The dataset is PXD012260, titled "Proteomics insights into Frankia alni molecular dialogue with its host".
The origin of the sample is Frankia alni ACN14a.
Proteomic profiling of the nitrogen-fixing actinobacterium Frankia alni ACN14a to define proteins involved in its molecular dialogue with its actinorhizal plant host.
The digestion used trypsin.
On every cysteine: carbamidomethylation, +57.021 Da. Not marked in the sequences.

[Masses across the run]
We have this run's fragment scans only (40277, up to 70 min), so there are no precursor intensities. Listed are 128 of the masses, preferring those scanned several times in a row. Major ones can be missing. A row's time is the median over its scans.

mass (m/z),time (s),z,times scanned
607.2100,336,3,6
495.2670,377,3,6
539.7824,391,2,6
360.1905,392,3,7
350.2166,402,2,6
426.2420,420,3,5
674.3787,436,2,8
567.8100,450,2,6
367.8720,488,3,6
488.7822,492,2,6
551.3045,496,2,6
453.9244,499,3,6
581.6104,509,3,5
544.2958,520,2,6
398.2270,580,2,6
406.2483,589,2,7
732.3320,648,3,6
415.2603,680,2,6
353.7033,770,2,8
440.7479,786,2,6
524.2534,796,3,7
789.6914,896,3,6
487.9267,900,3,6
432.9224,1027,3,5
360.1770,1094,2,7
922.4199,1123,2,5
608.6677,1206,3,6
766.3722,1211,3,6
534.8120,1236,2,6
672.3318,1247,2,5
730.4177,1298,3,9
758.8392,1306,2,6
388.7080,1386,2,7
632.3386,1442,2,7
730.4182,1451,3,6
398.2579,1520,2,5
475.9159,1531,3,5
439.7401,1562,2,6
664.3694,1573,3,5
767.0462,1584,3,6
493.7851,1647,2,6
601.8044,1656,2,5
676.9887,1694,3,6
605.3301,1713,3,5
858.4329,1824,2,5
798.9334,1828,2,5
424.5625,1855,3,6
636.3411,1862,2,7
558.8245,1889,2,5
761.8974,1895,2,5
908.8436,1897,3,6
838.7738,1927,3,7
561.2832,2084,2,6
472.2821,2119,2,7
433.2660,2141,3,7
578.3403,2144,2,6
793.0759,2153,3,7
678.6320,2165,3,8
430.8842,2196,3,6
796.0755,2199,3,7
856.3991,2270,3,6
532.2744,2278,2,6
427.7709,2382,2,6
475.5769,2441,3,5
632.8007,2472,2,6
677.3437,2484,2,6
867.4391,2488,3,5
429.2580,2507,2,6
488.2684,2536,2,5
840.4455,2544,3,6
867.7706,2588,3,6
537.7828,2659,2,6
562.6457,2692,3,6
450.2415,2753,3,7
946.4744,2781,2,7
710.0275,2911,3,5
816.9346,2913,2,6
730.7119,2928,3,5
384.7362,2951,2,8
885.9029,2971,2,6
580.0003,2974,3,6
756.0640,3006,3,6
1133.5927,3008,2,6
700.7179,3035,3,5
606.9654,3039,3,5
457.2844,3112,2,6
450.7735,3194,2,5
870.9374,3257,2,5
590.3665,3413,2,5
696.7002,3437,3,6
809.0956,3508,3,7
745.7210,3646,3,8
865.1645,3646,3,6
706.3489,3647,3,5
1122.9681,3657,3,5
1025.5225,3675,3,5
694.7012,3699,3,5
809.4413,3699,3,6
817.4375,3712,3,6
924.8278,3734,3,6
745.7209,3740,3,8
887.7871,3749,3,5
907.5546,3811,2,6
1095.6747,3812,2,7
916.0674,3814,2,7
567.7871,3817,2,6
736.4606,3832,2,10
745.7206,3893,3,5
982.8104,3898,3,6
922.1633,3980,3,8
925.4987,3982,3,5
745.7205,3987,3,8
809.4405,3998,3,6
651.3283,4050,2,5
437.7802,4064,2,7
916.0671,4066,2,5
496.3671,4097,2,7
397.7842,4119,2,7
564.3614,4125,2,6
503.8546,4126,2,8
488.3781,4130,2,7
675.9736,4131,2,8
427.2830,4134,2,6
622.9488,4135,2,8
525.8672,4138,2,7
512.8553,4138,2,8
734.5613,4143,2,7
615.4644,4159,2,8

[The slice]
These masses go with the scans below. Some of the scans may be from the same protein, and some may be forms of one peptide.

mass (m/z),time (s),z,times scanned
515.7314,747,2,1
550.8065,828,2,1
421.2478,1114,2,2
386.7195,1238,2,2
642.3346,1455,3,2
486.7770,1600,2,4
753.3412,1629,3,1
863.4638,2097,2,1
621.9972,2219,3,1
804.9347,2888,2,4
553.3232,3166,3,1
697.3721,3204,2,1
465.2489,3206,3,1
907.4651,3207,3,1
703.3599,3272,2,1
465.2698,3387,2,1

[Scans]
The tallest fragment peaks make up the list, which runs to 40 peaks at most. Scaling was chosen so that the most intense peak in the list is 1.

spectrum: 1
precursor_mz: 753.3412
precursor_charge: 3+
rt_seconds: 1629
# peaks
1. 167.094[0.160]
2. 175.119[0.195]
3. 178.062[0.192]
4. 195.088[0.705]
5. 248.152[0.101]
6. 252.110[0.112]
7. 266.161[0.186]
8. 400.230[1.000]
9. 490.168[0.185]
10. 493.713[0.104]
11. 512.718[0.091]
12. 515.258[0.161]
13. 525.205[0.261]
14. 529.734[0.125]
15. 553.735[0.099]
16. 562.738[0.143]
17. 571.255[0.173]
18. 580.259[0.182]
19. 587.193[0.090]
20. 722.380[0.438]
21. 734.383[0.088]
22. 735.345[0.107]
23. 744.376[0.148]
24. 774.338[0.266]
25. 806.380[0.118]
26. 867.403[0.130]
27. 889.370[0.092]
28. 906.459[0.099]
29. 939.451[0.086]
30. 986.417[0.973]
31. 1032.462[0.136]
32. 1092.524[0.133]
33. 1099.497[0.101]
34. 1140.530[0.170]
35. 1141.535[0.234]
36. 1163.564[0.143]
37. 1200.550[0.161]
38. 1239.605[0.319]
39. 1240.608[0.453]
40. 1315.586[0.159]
Top candidate: GHGSADPIAHDTLPDGSDDPAGR - firm
From: OmpA-like domain-containing protein (FRAAL0082, Q0RUH5)
Peak assignments: 167.094 [a2]; 175.119 [y1]; 195.088 [b2]; 252.110 [b3]; 400.230 [y4]; 493.713 [y10^2]; 515.258 [y5]; 525.205 [b6]; 529.734 [b11^2]; 571.255 [b12-H2O^2]; 580.259 [b12^2]; 587.193 [PDGSDD internal]; 735.345 [b8]; 774.338 [y8]; 806.380 [b9]; 867.403 [y17^2]; 889.370 [y9]; 986.417 [y10]; 1032.462 [y21^2]; 1099.497 [y11]; 1200.550 [y12]; 1315.586 [y13]

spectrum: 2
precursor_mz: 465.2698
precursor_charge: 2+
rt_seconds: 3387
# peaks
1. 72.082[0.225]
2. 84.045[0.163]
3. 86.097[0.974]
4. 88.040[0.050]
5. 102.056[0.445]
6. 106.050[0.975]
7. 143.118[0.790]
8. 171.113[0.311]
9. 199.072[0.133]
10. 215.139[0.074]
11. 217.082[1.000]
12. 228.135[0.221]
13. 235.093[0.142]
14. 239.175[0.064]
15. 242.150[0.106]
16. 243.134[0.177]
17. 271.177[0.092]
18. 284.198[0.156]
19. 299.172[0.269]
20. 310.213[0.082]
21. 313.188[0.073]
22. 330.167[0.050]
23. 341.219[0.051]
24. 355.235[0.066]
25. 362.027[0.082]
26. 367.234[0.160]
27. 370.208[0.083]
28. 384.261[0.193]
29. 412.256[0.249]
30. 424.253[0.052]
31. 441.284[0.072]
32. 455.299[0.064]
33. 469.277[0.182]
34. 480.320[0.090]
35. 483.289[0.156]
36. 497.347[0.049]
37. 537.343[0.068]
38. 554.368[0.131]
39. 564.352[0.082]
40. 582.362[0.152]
Top candidate: AVGALGLIES - firm
From: Uncharacterized protein (FRAAL6041, Q0RD09)
Peak assignments: 72.082 [imm V]; 84.045 [imm E-H2O]; 86.097 [imm L/I]; 88.040 [y1-H2O]; 102.056 [imm E]; 106.050 [y1]; 143.118 [a2]; 171.113 [b2]; 215.139 [IE-CO internal]; 217.082 [y2-H2O]; 228.135 [b3]; 235.093 [y2]; 242.150 [GAL internal]; 243.134 [IE internal]; 271.177 [a4]; 284.198 [LGL internal]; 299.172 [b4]; 330.167 [y3-H2O]; 341.219 [VGAL internal]; 355.235 [ALGL internal]; 384.261 [a5]; 412.256 [b5]; 441.284 [a6]; 469.277 [b6]; 554.368 [a7]; 564.352 [b7-H2O]; 582.362 [b7]

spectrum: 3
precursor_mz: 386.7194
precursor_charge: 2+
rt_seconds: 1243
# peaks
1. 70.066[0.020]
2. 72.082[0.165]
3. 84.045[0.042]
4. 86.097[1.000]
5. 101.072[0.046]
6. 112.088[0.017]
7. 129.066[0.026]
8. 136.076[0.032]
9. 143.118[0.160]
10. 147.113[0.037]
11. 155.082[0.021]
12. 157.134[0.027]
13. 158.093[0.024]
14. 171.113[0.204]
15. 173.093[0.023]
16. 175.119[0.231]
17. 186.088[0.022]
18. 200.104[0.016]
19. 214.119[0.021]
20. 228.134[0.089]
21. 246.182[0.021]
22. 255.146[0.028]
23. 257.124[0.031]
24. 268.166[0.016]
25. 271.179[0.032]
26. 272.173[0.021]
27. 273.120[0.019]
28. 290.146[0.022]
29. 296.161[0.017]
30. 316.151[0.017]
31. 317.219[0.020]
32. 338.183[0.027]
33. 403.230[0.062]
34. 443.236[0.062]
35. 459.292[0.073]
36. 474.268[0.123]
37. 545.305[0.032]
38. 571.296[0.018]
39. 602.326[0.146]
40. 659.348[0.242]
Top candidate: LGGAALDR - firm
From: Uncharacterized protein (FRAAL6041, Q0RD09)
Peak assignments: 86.097 [imm L/I]; 101.072 [GA-CO internal]; 112.088 [imm R-NH3]; 129.066 [GA internal]; 143.118 [a2]; 158.093 [y1-NH3]; 171.113 [b2]; 175.119 [y1]; 186.088 [GGA internal]; 200.104 [GAA internal]; 228.134 [b3]; 257.124 [GGAA internal]; 273.120 [y2-NH3]; 290.146 [y2]; 403.230 [y3]; 474.268 [y4]; 545.305 [y5]; 602.326 [y6]; 659.348 [y7]

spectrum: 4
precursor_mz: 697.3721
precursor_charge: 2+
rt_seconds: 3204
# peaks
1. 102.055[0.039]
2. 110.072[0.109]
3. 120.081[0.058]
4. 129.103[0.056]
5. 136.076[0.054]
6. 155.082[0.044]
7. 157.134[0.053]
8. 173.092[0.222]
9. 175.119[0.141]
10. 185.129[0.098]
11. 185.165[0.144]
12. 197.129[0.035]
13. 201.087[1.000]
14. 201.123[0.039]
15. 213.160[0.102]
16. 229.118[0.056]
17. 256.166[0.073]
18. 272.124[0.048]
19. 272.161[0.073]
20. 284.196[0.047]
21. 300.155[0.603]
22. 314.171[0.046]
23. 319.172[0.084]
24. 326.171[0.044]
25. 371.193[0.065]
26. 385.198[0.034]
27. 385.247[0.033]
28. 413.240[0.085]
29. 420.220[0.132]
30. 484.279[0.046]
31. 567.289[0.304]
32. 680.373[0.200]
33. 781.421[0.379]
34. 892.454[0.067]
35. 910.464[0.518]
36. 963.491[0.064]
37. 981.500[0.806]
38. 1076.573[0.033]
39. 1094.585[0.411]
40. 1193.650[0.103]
Top candidate: AEVLAETLFTGSR - firm
From: Uncharacterized protein (FRAAL6041, Q0RD09)
Peak assignments: 102.055 [imm E]; 120.081 [imm F]; 157.134 [LA-CO internal]; 173.092 [a2]; 175.119 [y1]; 185.129 [LA internal]; 185.165 [VL-CO internal]; 201.087 [b2]; 201.123 [EV-CO internal]; 213.160 [VL internal]; 229.118 [EV internal]; 272.161 [a3]; 284.196 [VLA internal]; 300.155 [b3]; 314.171 [LAE internal]; 319.172 [y3]; 385.247 [a4]; 413.240 [b4]; 420.220 [y4]; 484.279 [b5]; 567.289 [y5]; 680.373 [y6]; 781.421 [y7]; 892.454 [y8-H2O]; 910.464 [y8]; 963.491 [y9-H2O]; 981.500 [y9]; 1076.573 [y10-H2O]; 1094.585 [y10]; 1193.650 [y11]

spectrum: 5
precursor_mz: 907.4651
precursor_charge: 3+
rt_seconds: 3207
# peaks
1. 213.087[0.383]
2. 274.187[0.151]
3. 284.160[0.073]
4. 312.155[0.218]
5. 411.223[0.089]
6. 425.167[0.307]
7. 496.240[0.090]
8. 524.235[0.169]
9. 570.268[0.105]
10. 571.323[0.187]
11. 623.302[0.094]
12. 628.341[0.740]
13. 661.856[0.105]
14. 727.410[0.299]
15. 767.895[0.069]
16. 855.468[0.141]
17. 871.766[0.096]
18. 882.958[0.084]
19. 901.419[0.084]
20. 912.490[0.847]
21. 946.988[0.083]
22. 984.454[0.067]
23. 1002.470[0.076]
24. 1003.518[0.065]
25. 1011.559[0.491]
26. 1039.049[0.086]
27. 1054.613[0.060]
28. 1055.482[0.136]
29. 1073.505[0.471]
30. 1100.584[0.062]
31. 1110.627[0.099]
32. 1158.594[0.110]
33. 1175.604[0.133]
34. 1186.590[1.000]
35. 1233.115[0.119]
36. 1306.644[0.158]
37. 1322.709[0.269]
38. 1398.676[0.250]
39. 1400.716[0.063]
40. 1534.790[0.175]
Top candidate: LFGDHPYATAIPDPDVVGQVGPAEVR - firm
From: Uncharacterized protein (FRAAL6041, Q0RD09)
Peak assignments: 213.087 [PD internal]; 274.187 [y2]; 312.155 [PDV internal]; 411.223 [PDVV internal]; 425.167 [PDPD internal]; 524.235 [PDPDV internal]; 570.268 [b5]; 571.323 [y5]; 623.302 [PDPDVV internal]; 628.341 [y6]; 661.856 [y13^2]; 727.410 [y7]; 767.895 [y15^2]; 855.468 [y8]; 901.419 [b8]; 912.490 [y9]; 984.454 [b9-H2O]; 1002.470 [b9]; 1011.559 [y10]; 1073.505 [b10]; 1110.627 [y11]; 1158.594 [a11]; 1186.590 [b11]; 1322.709 [y13]; 1398.676 [b13]; 1534.790 [y15]

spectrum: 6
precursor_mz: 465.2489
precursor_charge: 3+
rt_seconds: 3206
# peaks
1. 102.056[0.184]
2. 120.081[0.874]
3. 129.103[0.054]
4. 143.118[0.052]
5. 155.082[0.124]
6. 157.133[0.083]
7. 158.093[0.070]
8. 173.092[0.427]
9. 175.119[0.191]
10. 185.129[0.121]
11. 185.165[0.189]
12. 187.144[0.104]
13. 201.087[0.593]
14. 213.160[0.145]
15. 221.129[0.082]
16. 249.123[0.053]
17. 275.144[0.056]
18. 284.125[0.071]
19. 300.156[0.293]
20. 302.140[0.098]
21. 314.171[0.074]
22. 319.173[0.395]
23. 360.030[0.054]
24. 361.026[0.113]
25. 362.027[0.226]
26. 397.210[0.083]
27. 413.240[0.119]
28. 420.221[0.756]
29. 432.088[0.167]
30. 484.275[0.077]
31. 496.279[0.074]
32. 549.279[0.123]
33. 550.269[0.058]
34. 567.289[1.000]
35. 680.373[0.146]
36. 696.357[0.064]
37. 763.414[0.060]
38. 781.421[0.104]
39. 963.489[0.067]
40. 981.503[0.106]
The same neutral mass as scan 4, at another charge and at about the same time. Recurring here: that scan's b5, y1, y3, y4, y5, y6, y7 and y9.
Top candidate: AEVLAETLFTGSR - firm
From: Uncharacterized protein (FRAAL6041, Q0RD09)
Peak assignments: 102.056 [imm E]; 120.081 [imm F]; 157.133 [LA-CO internal]; 158.093 [y1-NH3]; 173.092 [a2]; 175.119 [y1]; 185.129 [LA internal]; 185.165 [VL-CO internal]; 201.087 [b2]; 213.160 [VL internal]; 221.129 [FT-CO internal]; 249.123 [FT internal]; 275.144 [y5-H2O^2]; 300.156 [b3]; 314.171 [LAE internal]; 319.173 [y3]; 413.240 [b4]; 420.221 [y4]; 484.275 [b5]; 549.279 [y5-H2O]; 567.289 [y5]; 680.373 [y6]; 696.357 [b7-H2O]; 763.414 [y7-H2O]; 781.421 [y7]; 963.489 [y9-H2O]; 981.503 [y9]

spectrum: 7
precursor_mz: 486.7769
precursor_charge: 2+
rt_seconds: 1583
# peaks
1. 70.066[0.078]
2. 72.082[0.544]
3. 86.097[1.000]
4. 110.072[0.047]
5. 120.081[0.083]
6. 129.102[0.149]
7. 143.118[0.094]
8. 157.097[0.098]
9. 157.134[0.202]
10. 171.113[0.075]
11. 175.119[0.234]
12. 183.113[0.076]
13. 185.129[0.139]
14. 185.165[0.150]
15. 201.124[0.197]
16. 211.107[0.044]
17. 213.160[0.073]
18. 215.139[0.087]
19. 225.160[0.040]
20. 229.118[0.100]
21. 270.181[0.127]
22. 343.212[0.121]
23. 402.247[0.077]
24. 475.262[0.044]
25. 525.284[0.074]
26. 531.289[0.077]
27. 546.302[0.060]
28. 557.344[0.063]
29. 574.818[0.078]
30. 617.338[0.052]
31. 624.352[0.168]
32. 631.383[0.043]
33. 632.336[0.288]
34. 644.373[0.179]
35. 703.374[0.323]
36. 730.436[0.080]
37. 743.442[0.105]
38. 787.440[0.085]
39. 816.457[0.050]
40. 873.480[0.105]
Top candidate: VGLATEVQR - firm
From: Uncharacterized protein (FRAAL6041, Q0RD09)
Peak assignments: 72.082 [imm V]; 86.097 [imm L/I]; 129.102 [a2]; 143.118 [GL-CO internal]; 157.097 [b2]; 157.134 [LA-CO internal]; 171.113 [GL internal]; 175.119 [y1]; 185.129 [LA internal]; 201.124 [EV-CO internal]; 211.107 [EV-H2O internal]; 229.118 [EV internal]; 270.181 [b3]; 402.247 [y3]; 531.289 [y4]; 632.336 [y5]; 703.374 [y6]; 816.457 [y7]; 873.480 [y8]

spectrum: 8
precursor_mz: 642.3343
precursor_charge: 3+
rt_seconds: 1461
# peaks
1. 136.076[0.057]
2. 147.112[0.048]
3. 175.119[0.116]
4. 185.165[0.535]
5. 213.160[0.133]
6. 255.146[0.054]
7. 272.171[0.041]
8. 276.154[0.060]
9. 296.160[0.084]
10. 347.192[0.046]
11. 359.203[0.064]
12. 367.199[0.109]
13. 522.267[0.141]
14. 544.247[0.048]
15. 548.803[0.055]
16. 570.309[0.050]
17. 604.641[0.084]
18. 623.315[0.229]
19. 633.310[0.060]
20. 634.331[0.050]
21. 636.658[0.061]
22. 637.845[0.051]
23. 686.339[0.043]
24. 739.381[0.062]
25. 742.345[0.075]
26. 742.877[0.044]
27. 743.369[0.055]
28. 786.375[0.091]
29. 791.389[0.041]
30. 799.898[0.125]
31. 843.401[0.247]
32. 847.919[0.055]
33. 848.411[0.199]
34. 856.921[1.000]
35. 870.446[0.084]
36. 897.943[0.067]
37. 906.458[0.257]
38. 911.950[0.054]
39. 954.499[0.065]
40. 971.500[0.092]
Top candidate: LVNNIREDKGYTYSPR - firm
From: Uncharacterized protein (FRAAL6041, Q0RD09)
Peak assignments: 136.076 [imm Y]; 175.119 [y1]; 185.165 [a2]; 213.160 [b2]; 255.146 [y2-NH3]; 272.171 [y2]; 359.203 [y3]; 522.267 [y4]; 570.309 [b10^2]; 604.641 [y15^3]; 623.315 [y5]; 636.658 [parent-NH3^3]; 686.339 [y11^2]; 742.877 [y12^2]; 786.375 [y6]; 791.389 [y13-NH3^2]; 799.898 [y13^2]; 843.401 [y7]; 847.919 [y14-H2O^2]; 848.411 [y14-NH3^2]; 856.921 [y14^2]; 897.943 [y15-NH3^2]; 906.458 [y15^2]; 954.499 [b8]; 971.500 [y8]

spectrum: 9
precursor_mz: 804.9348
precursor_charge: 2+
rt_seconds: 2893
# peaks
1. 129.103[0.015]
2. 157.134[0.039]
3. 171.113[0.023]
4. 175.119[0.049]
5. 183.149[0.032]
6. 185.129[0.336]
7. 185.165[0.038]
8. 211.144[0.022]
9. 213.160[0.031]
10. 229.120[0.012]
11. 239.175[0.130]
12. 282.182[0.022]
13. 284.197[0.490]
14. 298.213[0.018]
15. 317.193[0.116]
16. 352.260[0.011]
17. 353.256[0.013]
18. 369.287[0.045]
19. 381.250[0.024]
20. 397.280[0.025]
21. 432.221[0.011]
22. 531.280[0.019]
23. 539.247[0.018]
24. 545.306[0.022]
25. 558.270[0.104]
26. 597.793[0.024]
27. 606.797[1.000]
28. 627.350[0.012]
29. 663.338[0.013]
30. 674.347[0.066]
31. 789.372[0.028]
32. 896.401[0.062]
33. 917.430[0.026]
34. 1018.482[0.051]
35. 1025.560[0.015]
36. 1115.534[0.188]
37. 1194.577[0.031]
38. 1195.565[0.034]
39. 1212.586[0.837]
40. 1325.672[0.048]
Top candidate: LAVLPPTQDELDAAR - firm
From: Uncharacterized protein (FRAAL6041, Q0RD09)
Peak assignments: 157.134 [a2]; 171.113 [AV internal]; 175.119 [y1]; 183.149 [LP-CO internal]; 185.129 [b2]; 185.165 [VL-CO internal]; 211.144 [LP internal]; 213.160 [VL internal]; 229.120 [LD internal]; 284.197 [b3]; 317.193 [y3]; 369.287 [a4]; 381.250 [AVLP internal]; 397.280 [b4]; 432.221 [y4]; 539.247 [PPTQD internal]; 545.306 [y5]; 558.270 [y10^2]; 597.793 [y11-H2O^2]; 606.797 [y11^2]; 663.338 [y12^2]; 674.347 [y6]; 789.372 [y7]; 917.430 [y8]; 1018.482 [y9]; 1115.534 [y10]; 1194.577 [y11-H2O]; 1195.565 [y11-NH3]; 1212.586 [y11]; 1325.672 [y12]

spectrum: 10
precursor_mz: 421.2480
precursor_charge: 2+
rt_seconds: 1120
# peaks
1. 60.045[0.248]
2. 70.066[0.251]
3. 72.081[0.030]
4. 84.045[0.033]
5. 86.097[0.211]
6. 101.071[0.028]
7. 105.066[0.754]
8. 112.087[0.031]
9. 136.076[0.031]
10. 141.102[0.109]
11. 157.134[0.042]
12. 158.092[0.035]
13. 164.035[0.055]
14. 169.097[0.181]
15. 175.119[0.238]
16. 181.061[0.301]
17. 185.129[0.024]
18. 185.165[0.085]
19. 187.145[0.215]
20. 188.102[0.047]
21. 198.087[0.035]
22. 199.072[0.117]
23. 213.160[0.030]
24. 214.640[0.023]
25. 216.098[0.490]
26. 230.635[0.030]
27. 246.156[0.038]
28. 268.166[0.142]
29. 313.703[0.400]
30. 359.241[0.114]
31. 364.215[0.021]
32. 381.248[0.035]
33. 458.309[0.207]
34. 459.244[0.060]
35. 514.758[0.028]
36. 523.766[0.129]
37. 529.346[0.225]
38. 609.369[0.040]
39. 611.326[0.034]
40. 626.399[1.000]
Top candidate: SQPAVIAR - firm
From: Uncharacterized protein (FRAAL6041, Q0RD09)
Peak assignments: 60.045 [a1]; 70.066 [imm P]; 72.081 [imm V]; 84.045 [imm Q-NH3]; 86.097 [imm L/I]; 101.071 [imm Q]; 112.087 [imm R-NH3]; 141.102 [PA-CO internal]; 157.134 [IA-CO internal]; 158.092 [y1-NH3]; 169.097 [PA internal]; 175.119 [y1]; 185.129 [IA internal]; 185.165 [VI-CO internal]; 188.102 [a2]; 198.087 [b2-H2O]; 199.072 [b2-NH3]; 213.160 [VI internal]; 216.098 [b2]; 246.156 [y2]; 268.166 [PAV internal]; 313.703 [y6^2]; 359.241 [y3]; 381.248 [PAVI internal]; 458.309 [y4]; 529.346 [y5]; 609.369 [y6-NH3]; 626.399 [y6]

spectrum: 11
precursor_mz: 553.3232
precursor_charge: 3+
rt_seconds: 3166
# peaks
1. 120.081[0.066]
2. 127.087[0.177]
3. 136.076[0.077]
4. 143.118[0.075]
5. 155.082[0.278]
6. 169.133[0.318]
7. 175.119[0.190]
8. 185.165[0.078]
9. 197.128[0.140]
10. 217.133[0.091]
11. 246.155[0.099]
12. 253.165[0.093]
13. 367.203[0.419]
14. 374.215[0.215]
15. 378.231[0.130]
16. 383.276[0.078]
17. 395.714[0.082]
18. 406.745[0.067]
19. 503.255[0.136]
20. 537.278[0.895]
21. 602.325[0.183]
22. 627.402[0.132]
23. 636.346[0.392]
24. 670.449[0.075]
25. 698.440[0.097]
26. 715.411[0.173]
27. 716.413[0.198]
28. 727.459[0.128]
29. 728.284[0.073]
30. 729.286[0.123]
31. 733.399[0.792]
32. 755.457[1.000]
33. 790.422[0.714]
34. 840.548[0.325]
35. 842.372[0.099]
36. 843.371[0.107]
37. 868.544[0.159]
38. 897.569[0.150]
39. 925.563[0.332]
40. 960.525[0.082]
Top candidate: LRIPFAGLGPVYQAR - firm
From: Uncharacterized protein (FRAAL6041, Q0RD09)
Peak assignments: 120.081 [imm F]; 127.087 [b2-NH3^2]; 136.076 [imm Y]; 155.082 [GP internal]; 169.133 [PV-CO internal]; 175.119 [y1]; 197.128 [PV internal]; 246.155 [y2]; 253.165 [b2-NH3]; 367.203 [y6^2]; 374.215 [y3]; 378.231 [b7^2]; 383.276 [b3]; 395.714 [y7^2]; 537.278 [y4]; 627.402 [b5]; 636.346 [y5]; 698.440 [b6]; 727.459 [a7]; 733.399 [y6]; 755.457 [b7]; 790.422 [y7]; 840.548 [a8]; 868.544 [b8]; 897.569 [a9]; 925.563 [b9]; 960.525 [y9]
Likely co-fragmented peptide: HLCADMLVLVEQAR [z=3] - 503.255 [y4]; 602.325 [y5]; 715.411 [y6]; 728.284 [b6]

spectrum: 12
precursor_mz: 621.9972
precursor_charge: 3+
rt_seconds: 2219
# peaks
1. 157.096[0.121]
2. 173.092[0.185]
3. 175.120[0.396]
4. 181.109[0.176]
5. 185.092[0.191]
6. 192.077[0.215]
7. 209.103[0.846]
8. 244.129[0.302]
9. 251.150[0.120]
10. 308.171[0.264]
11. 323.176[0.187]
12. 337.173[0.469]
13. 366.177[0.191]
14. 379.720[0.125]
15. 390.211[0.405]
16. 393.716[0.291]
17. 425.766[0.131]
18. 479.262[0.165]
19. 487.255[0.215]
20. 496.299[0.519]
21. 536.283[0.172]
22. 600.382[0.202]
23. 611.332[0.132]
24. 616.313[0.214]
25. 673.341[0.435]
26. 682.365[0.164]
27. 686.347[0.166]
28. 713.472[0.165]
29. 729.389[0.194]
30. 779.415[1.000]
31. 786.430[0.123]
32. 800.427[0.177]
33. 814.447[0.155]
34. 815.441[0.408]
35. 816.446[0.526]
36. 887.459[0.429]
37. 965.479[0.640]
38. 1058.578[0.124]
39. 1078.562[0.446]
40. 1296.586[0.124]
Top candidate: AHVLDHLLGEPADHLAR - firm
From: Acyl-CoA dehydrogenase (FRAAL3419, Q0RK95)
Peak assignments: 175.120 [y1]; 181.109 [a2]; 209.103 [b2]; 251.150 [HL internal]; 308.171 [b3]; 337.173 [b6^2]; 366.177 [LDH internal]; 390.211 [y7^2]; 393.716 [b7^2]; 479.262 [LDHL internal]; 496.299 [y4]; 536.283 [b5]; 673.341 [b6]; 682.365 [y6]; 779.415 [y7]; 786.430 [b7]; 965.479 [y9]; 1078.562 [y10]
Likely co-fragmented peptide: TAALSALEPAGSR [z=2] - 173.092 [b2]; 244.129 [b3]; 729.389 [y7]; 800.427 [y8]; 887.459 [y9]

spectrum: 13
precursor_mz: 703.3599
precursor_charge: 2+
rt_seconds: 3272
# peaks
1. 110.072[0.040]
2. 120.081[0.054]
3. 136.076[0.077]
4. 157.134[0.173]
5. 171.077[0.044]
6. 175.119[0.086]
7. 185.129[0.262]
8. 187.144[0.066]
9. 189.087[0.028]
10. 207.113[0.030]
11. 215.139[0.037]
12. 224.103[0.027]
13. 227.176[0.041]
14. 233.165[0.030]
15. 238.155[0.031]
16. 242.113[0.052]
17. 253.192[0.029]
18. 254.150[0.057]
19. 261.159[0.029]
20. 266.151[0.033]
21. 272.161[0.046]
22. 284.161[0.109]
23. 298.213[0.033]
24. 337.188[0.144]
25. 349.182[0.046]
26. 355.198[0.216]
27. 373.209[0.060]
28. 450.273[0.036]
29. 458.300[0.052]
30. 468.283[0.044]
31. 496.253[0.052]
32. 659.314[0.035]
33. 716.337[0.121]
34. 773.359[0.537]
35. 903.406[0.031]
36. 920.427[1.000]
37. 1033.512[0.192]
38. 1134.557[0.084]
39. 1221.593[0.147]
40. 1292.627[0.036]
Top candidate: LASTIFGGYFSSR - firm
From: Uncharacterized protein (FRAAL6041, Q0RD09)
Peak assignments: 120.081 [imm F]; 136.076 [imm Y]; 157.134 [a2]; 171.077 [ST-H2O internal]; 175.119 [y1]; 185.129 [b2]; 187.144 [TI-CO internal]; 189.087 [ST internal]; 215.139 [TI internal]; 233.165 [IF-CO internal]; 254.150 [b3-H2O]; 261.159 [IF internal]; 272.161 [b3]; 349.182 [y3]; 355.198 [b4-H2O]; 373.209 [b4]; 468.283 [b5-H2O]; 496.253 [y4]; 659.314 [y5]; 716.337 [y6]; 773.359 [y7]; 903.406 [y8-NH3]; 920.427 [y8]; 1033.512 [y9]; 1134.557 [y10]; 1221.593 [y11]; 1292.627 [y12]

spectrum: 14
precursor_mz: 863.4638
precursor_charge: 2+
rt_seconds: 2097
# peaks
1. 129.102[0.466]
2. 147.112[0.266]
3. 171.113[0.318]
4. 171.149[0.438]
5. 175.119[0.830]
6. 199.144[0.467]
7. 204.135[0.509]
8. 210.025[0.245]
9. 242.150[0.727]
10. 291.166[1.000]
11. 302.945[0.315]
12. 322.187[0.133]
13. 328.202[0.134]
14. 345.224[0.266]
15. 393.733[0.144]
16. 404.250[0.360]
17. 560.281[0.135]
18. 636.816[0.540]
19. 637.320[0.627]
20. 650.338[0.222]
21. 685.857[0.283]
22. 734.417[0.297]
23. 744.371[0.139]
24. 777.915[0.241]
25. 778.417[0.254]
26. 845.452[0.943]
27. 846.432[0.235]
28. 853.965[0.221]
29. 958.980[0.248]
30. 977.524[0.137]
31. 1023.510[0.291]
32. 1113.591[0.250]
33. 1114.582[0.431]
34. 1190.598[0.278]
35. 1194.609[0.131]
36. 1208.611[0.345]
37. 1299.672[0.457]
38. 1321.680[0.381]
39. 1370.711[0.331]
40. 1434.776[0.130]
Top candidate: VAALAGQ(deam)HETASAILSGK via the M+1 peak - fair
From: Acyl-CoA dehydrogenase (FRAAL3419, Q0RK95), if the peptide is right
Peak assignments: 129.102 [y1-H2O]; 147.112 [y1]; 171.113 [b2]; 204.135 [y2]; 242.150 [b3]; 291.166 [y3]; 404.250 [y4]; 560.281 [b12-H2O^2]; 650.338 [y13^2]; 685.857 [y14^2]; 777.915 [y16^2]; 778.417 [y16^2 iso1]; 853.965 [parent-H2O^2]; 1113.591 [y11]; 1190.598 [b13-H2O]; 1208.611 [b13]; 1299.672 [y13]; 1321.680 [b14]; 1370.711 [y14]; 1434.776 [b15]

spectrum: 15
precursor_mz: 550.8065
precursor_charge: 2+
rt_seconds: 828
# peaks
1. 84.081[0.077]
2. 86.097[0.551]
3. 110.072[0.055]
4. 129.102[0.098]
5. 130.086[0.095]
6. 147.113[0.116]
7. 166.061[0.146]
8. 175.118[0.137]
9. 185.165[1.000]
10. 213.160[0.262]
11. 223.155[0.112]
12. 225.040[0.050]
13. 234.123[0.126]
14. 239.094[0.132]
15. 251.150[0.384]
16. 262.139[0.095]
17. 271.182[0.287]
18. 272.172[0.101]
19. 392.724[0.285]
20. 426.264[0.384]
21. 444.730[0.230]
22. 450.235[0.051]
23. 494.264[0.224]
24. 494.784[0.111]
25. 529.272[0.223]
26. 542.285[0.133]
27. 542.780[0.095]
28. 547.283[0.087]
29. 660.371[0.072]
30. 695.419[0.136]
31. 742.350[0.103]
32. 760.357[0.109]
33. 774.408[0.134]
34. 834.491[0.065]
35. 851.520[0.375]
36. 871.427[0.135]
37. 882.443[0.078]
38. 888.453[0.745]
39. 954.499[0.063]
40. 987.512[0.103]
Relative to scan 8, the neutral mass is about 824.38 Da lighter. Shared peaks include scan 8's b2 and b8. Shifted by that mass, divided by the ion's charge: that scan's y8 to 147.113 (y1 here), y14^2 to 444.730 (y7^2 here), y15^2 to 494.264 (y8^2 here).
Top candidate: LVNNIREDK - firm
From: Uncharacterized protein (FRAAL6041, Q0RD09)
Peak assignments: 84.081 [imm K-NH3]; 86.097 [imm L/I]; 129.102 [y1-H2O]; 130.086 [y1-NH3]; 147.113 [y1]; 185.165 [a2]; 213.160 [b2]; 262.139 [y2]; 444.730 [y7^2]; 494.264 [y8^2]; 529.272 [y4-H2O]; 547.283 [y4]; 660.371 [y5]; 774.408 [y6]; 871.427 [y7-NH3]; 888.453 [y7]; 954.499 [b8]; 987.512 [y8]

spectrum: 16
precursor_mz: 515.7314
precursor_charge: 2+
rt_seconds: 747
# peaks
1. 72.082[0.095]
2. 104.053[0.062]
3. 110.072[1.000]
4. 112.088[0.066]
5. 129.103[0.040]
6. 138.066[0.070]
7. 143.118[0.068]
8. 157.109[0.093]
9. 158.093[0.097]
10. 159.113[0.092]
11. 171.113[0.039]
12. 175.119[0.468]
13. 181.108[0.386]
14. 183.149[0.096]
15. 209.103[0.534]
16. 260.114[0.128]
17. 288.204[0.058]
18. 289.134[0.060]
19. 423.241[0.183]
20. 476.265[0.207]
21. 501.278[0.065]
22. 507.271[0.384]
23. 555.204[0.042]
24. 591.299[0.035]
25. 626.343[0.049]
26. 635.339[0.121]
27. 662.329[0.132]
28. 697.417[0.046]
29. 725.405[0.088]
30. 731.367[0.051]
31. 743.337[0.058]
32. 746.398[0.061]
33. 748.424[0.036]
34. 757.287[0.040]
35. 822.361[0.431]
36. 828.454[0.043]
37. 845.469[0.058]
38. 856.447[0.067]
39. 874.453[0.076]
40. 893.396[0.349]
Top candidate: HACADMAVR - firm
From: Acyl-CoA dehydrogenase (FRAAL3419, Q0RK95)
Peak assignments: 72.082 [imm V]; 104.053 [imm M]; 110.072 [imm H]; 112.088 [imm R-NH3]; 143.118 [AV-CO internal]; 157.109 [y1-H2O]; 158.093 [y1-NH3]; 171.113 [AV internal]; 175.119 [y1]; 181.108 [a2]; 209.103 [b2]; 476.265 [y4]; 555.204 [b5]; 591.299 [y5]; 662.329 [y6]; 822.361 [y7]; 893.396 [y8]

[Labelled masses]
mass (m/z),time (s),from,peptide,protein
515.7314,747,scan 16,HACADMAVR,Acyl-CoA dehydrogenase (Q0RK95)
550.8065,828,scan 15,LVNNIREDK,Uncharacterized protein (Q0RD09)
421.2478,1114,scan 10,SQPAVIAR,Uncharacterized protein (Q0RD09)
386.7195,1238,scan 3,LGGAALDR,Uncharacterized protein (Q0RD09)
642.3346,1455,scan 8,LVNNIREDKGYTYSPR,Uncharacterized protein (Q0RD09)
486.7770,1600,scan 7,VGLATEVQR,Uncharacterized protein (Q0RD09)
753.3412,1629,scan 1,GHGSADPIAHDTLPDGSDDPAGR,OmpA-like domain-containing protein (Q0RUH5)
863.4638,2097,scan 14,VAALAGQ(deam)HETASAILSGK via the M+1 peak (uncertain),"Acyl-CoA dehydrogenase (Q0RK95), if the peptide is right"
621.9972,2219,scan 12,AHVLDHLLGEPADHLAR,Acyl-CoA dehydrogenase (Q0RK95)
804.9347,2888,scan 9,LAVLPPTQDELDAAR,Uncharacterized protein (Q0RD09)
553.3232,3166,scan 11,LRIPFAGLGPVYQAR,Uncharacterized protein (Q0RD09)
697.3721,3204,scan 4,AEVLAETLFTGSR,Uncharacterized protein (Q0RD09)
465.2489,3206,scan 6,AEVLAETLFTGSR,Uncharacterized protein (Q0RD09)
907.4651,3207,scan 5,LFGDHPYATAIPDPDVVGQVGPAEVR,Uncharacterized protein (Q0RD09)
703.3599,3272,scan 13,LASTIFGGYFSSR,Uncharacterized protein (Q0RD09)
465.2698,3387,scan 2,AVGALGLIES,Uncharacterized protein (Q0RD09)

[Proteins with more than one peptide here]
- Scans 2, 3, 4, 5, 6, 7, 8, 9, 10, 11, 13 and 15: 11 peptides of Uncharacterized protein (FRAAL6041, Q0RD09). These scans cover residues 42-69, 74-82, 144-151, 158-183, 253-260, 270-298, 335-349 and 425-434 of its 434 residues.
- Scans 12 and 16: 2 peptides of Acyl-CoA dehydrogenase (FRAAL3419, Q0RK95). These scans cover residues 248-256 and 322-338 of its 346 residues. Scan 14 may belong here too.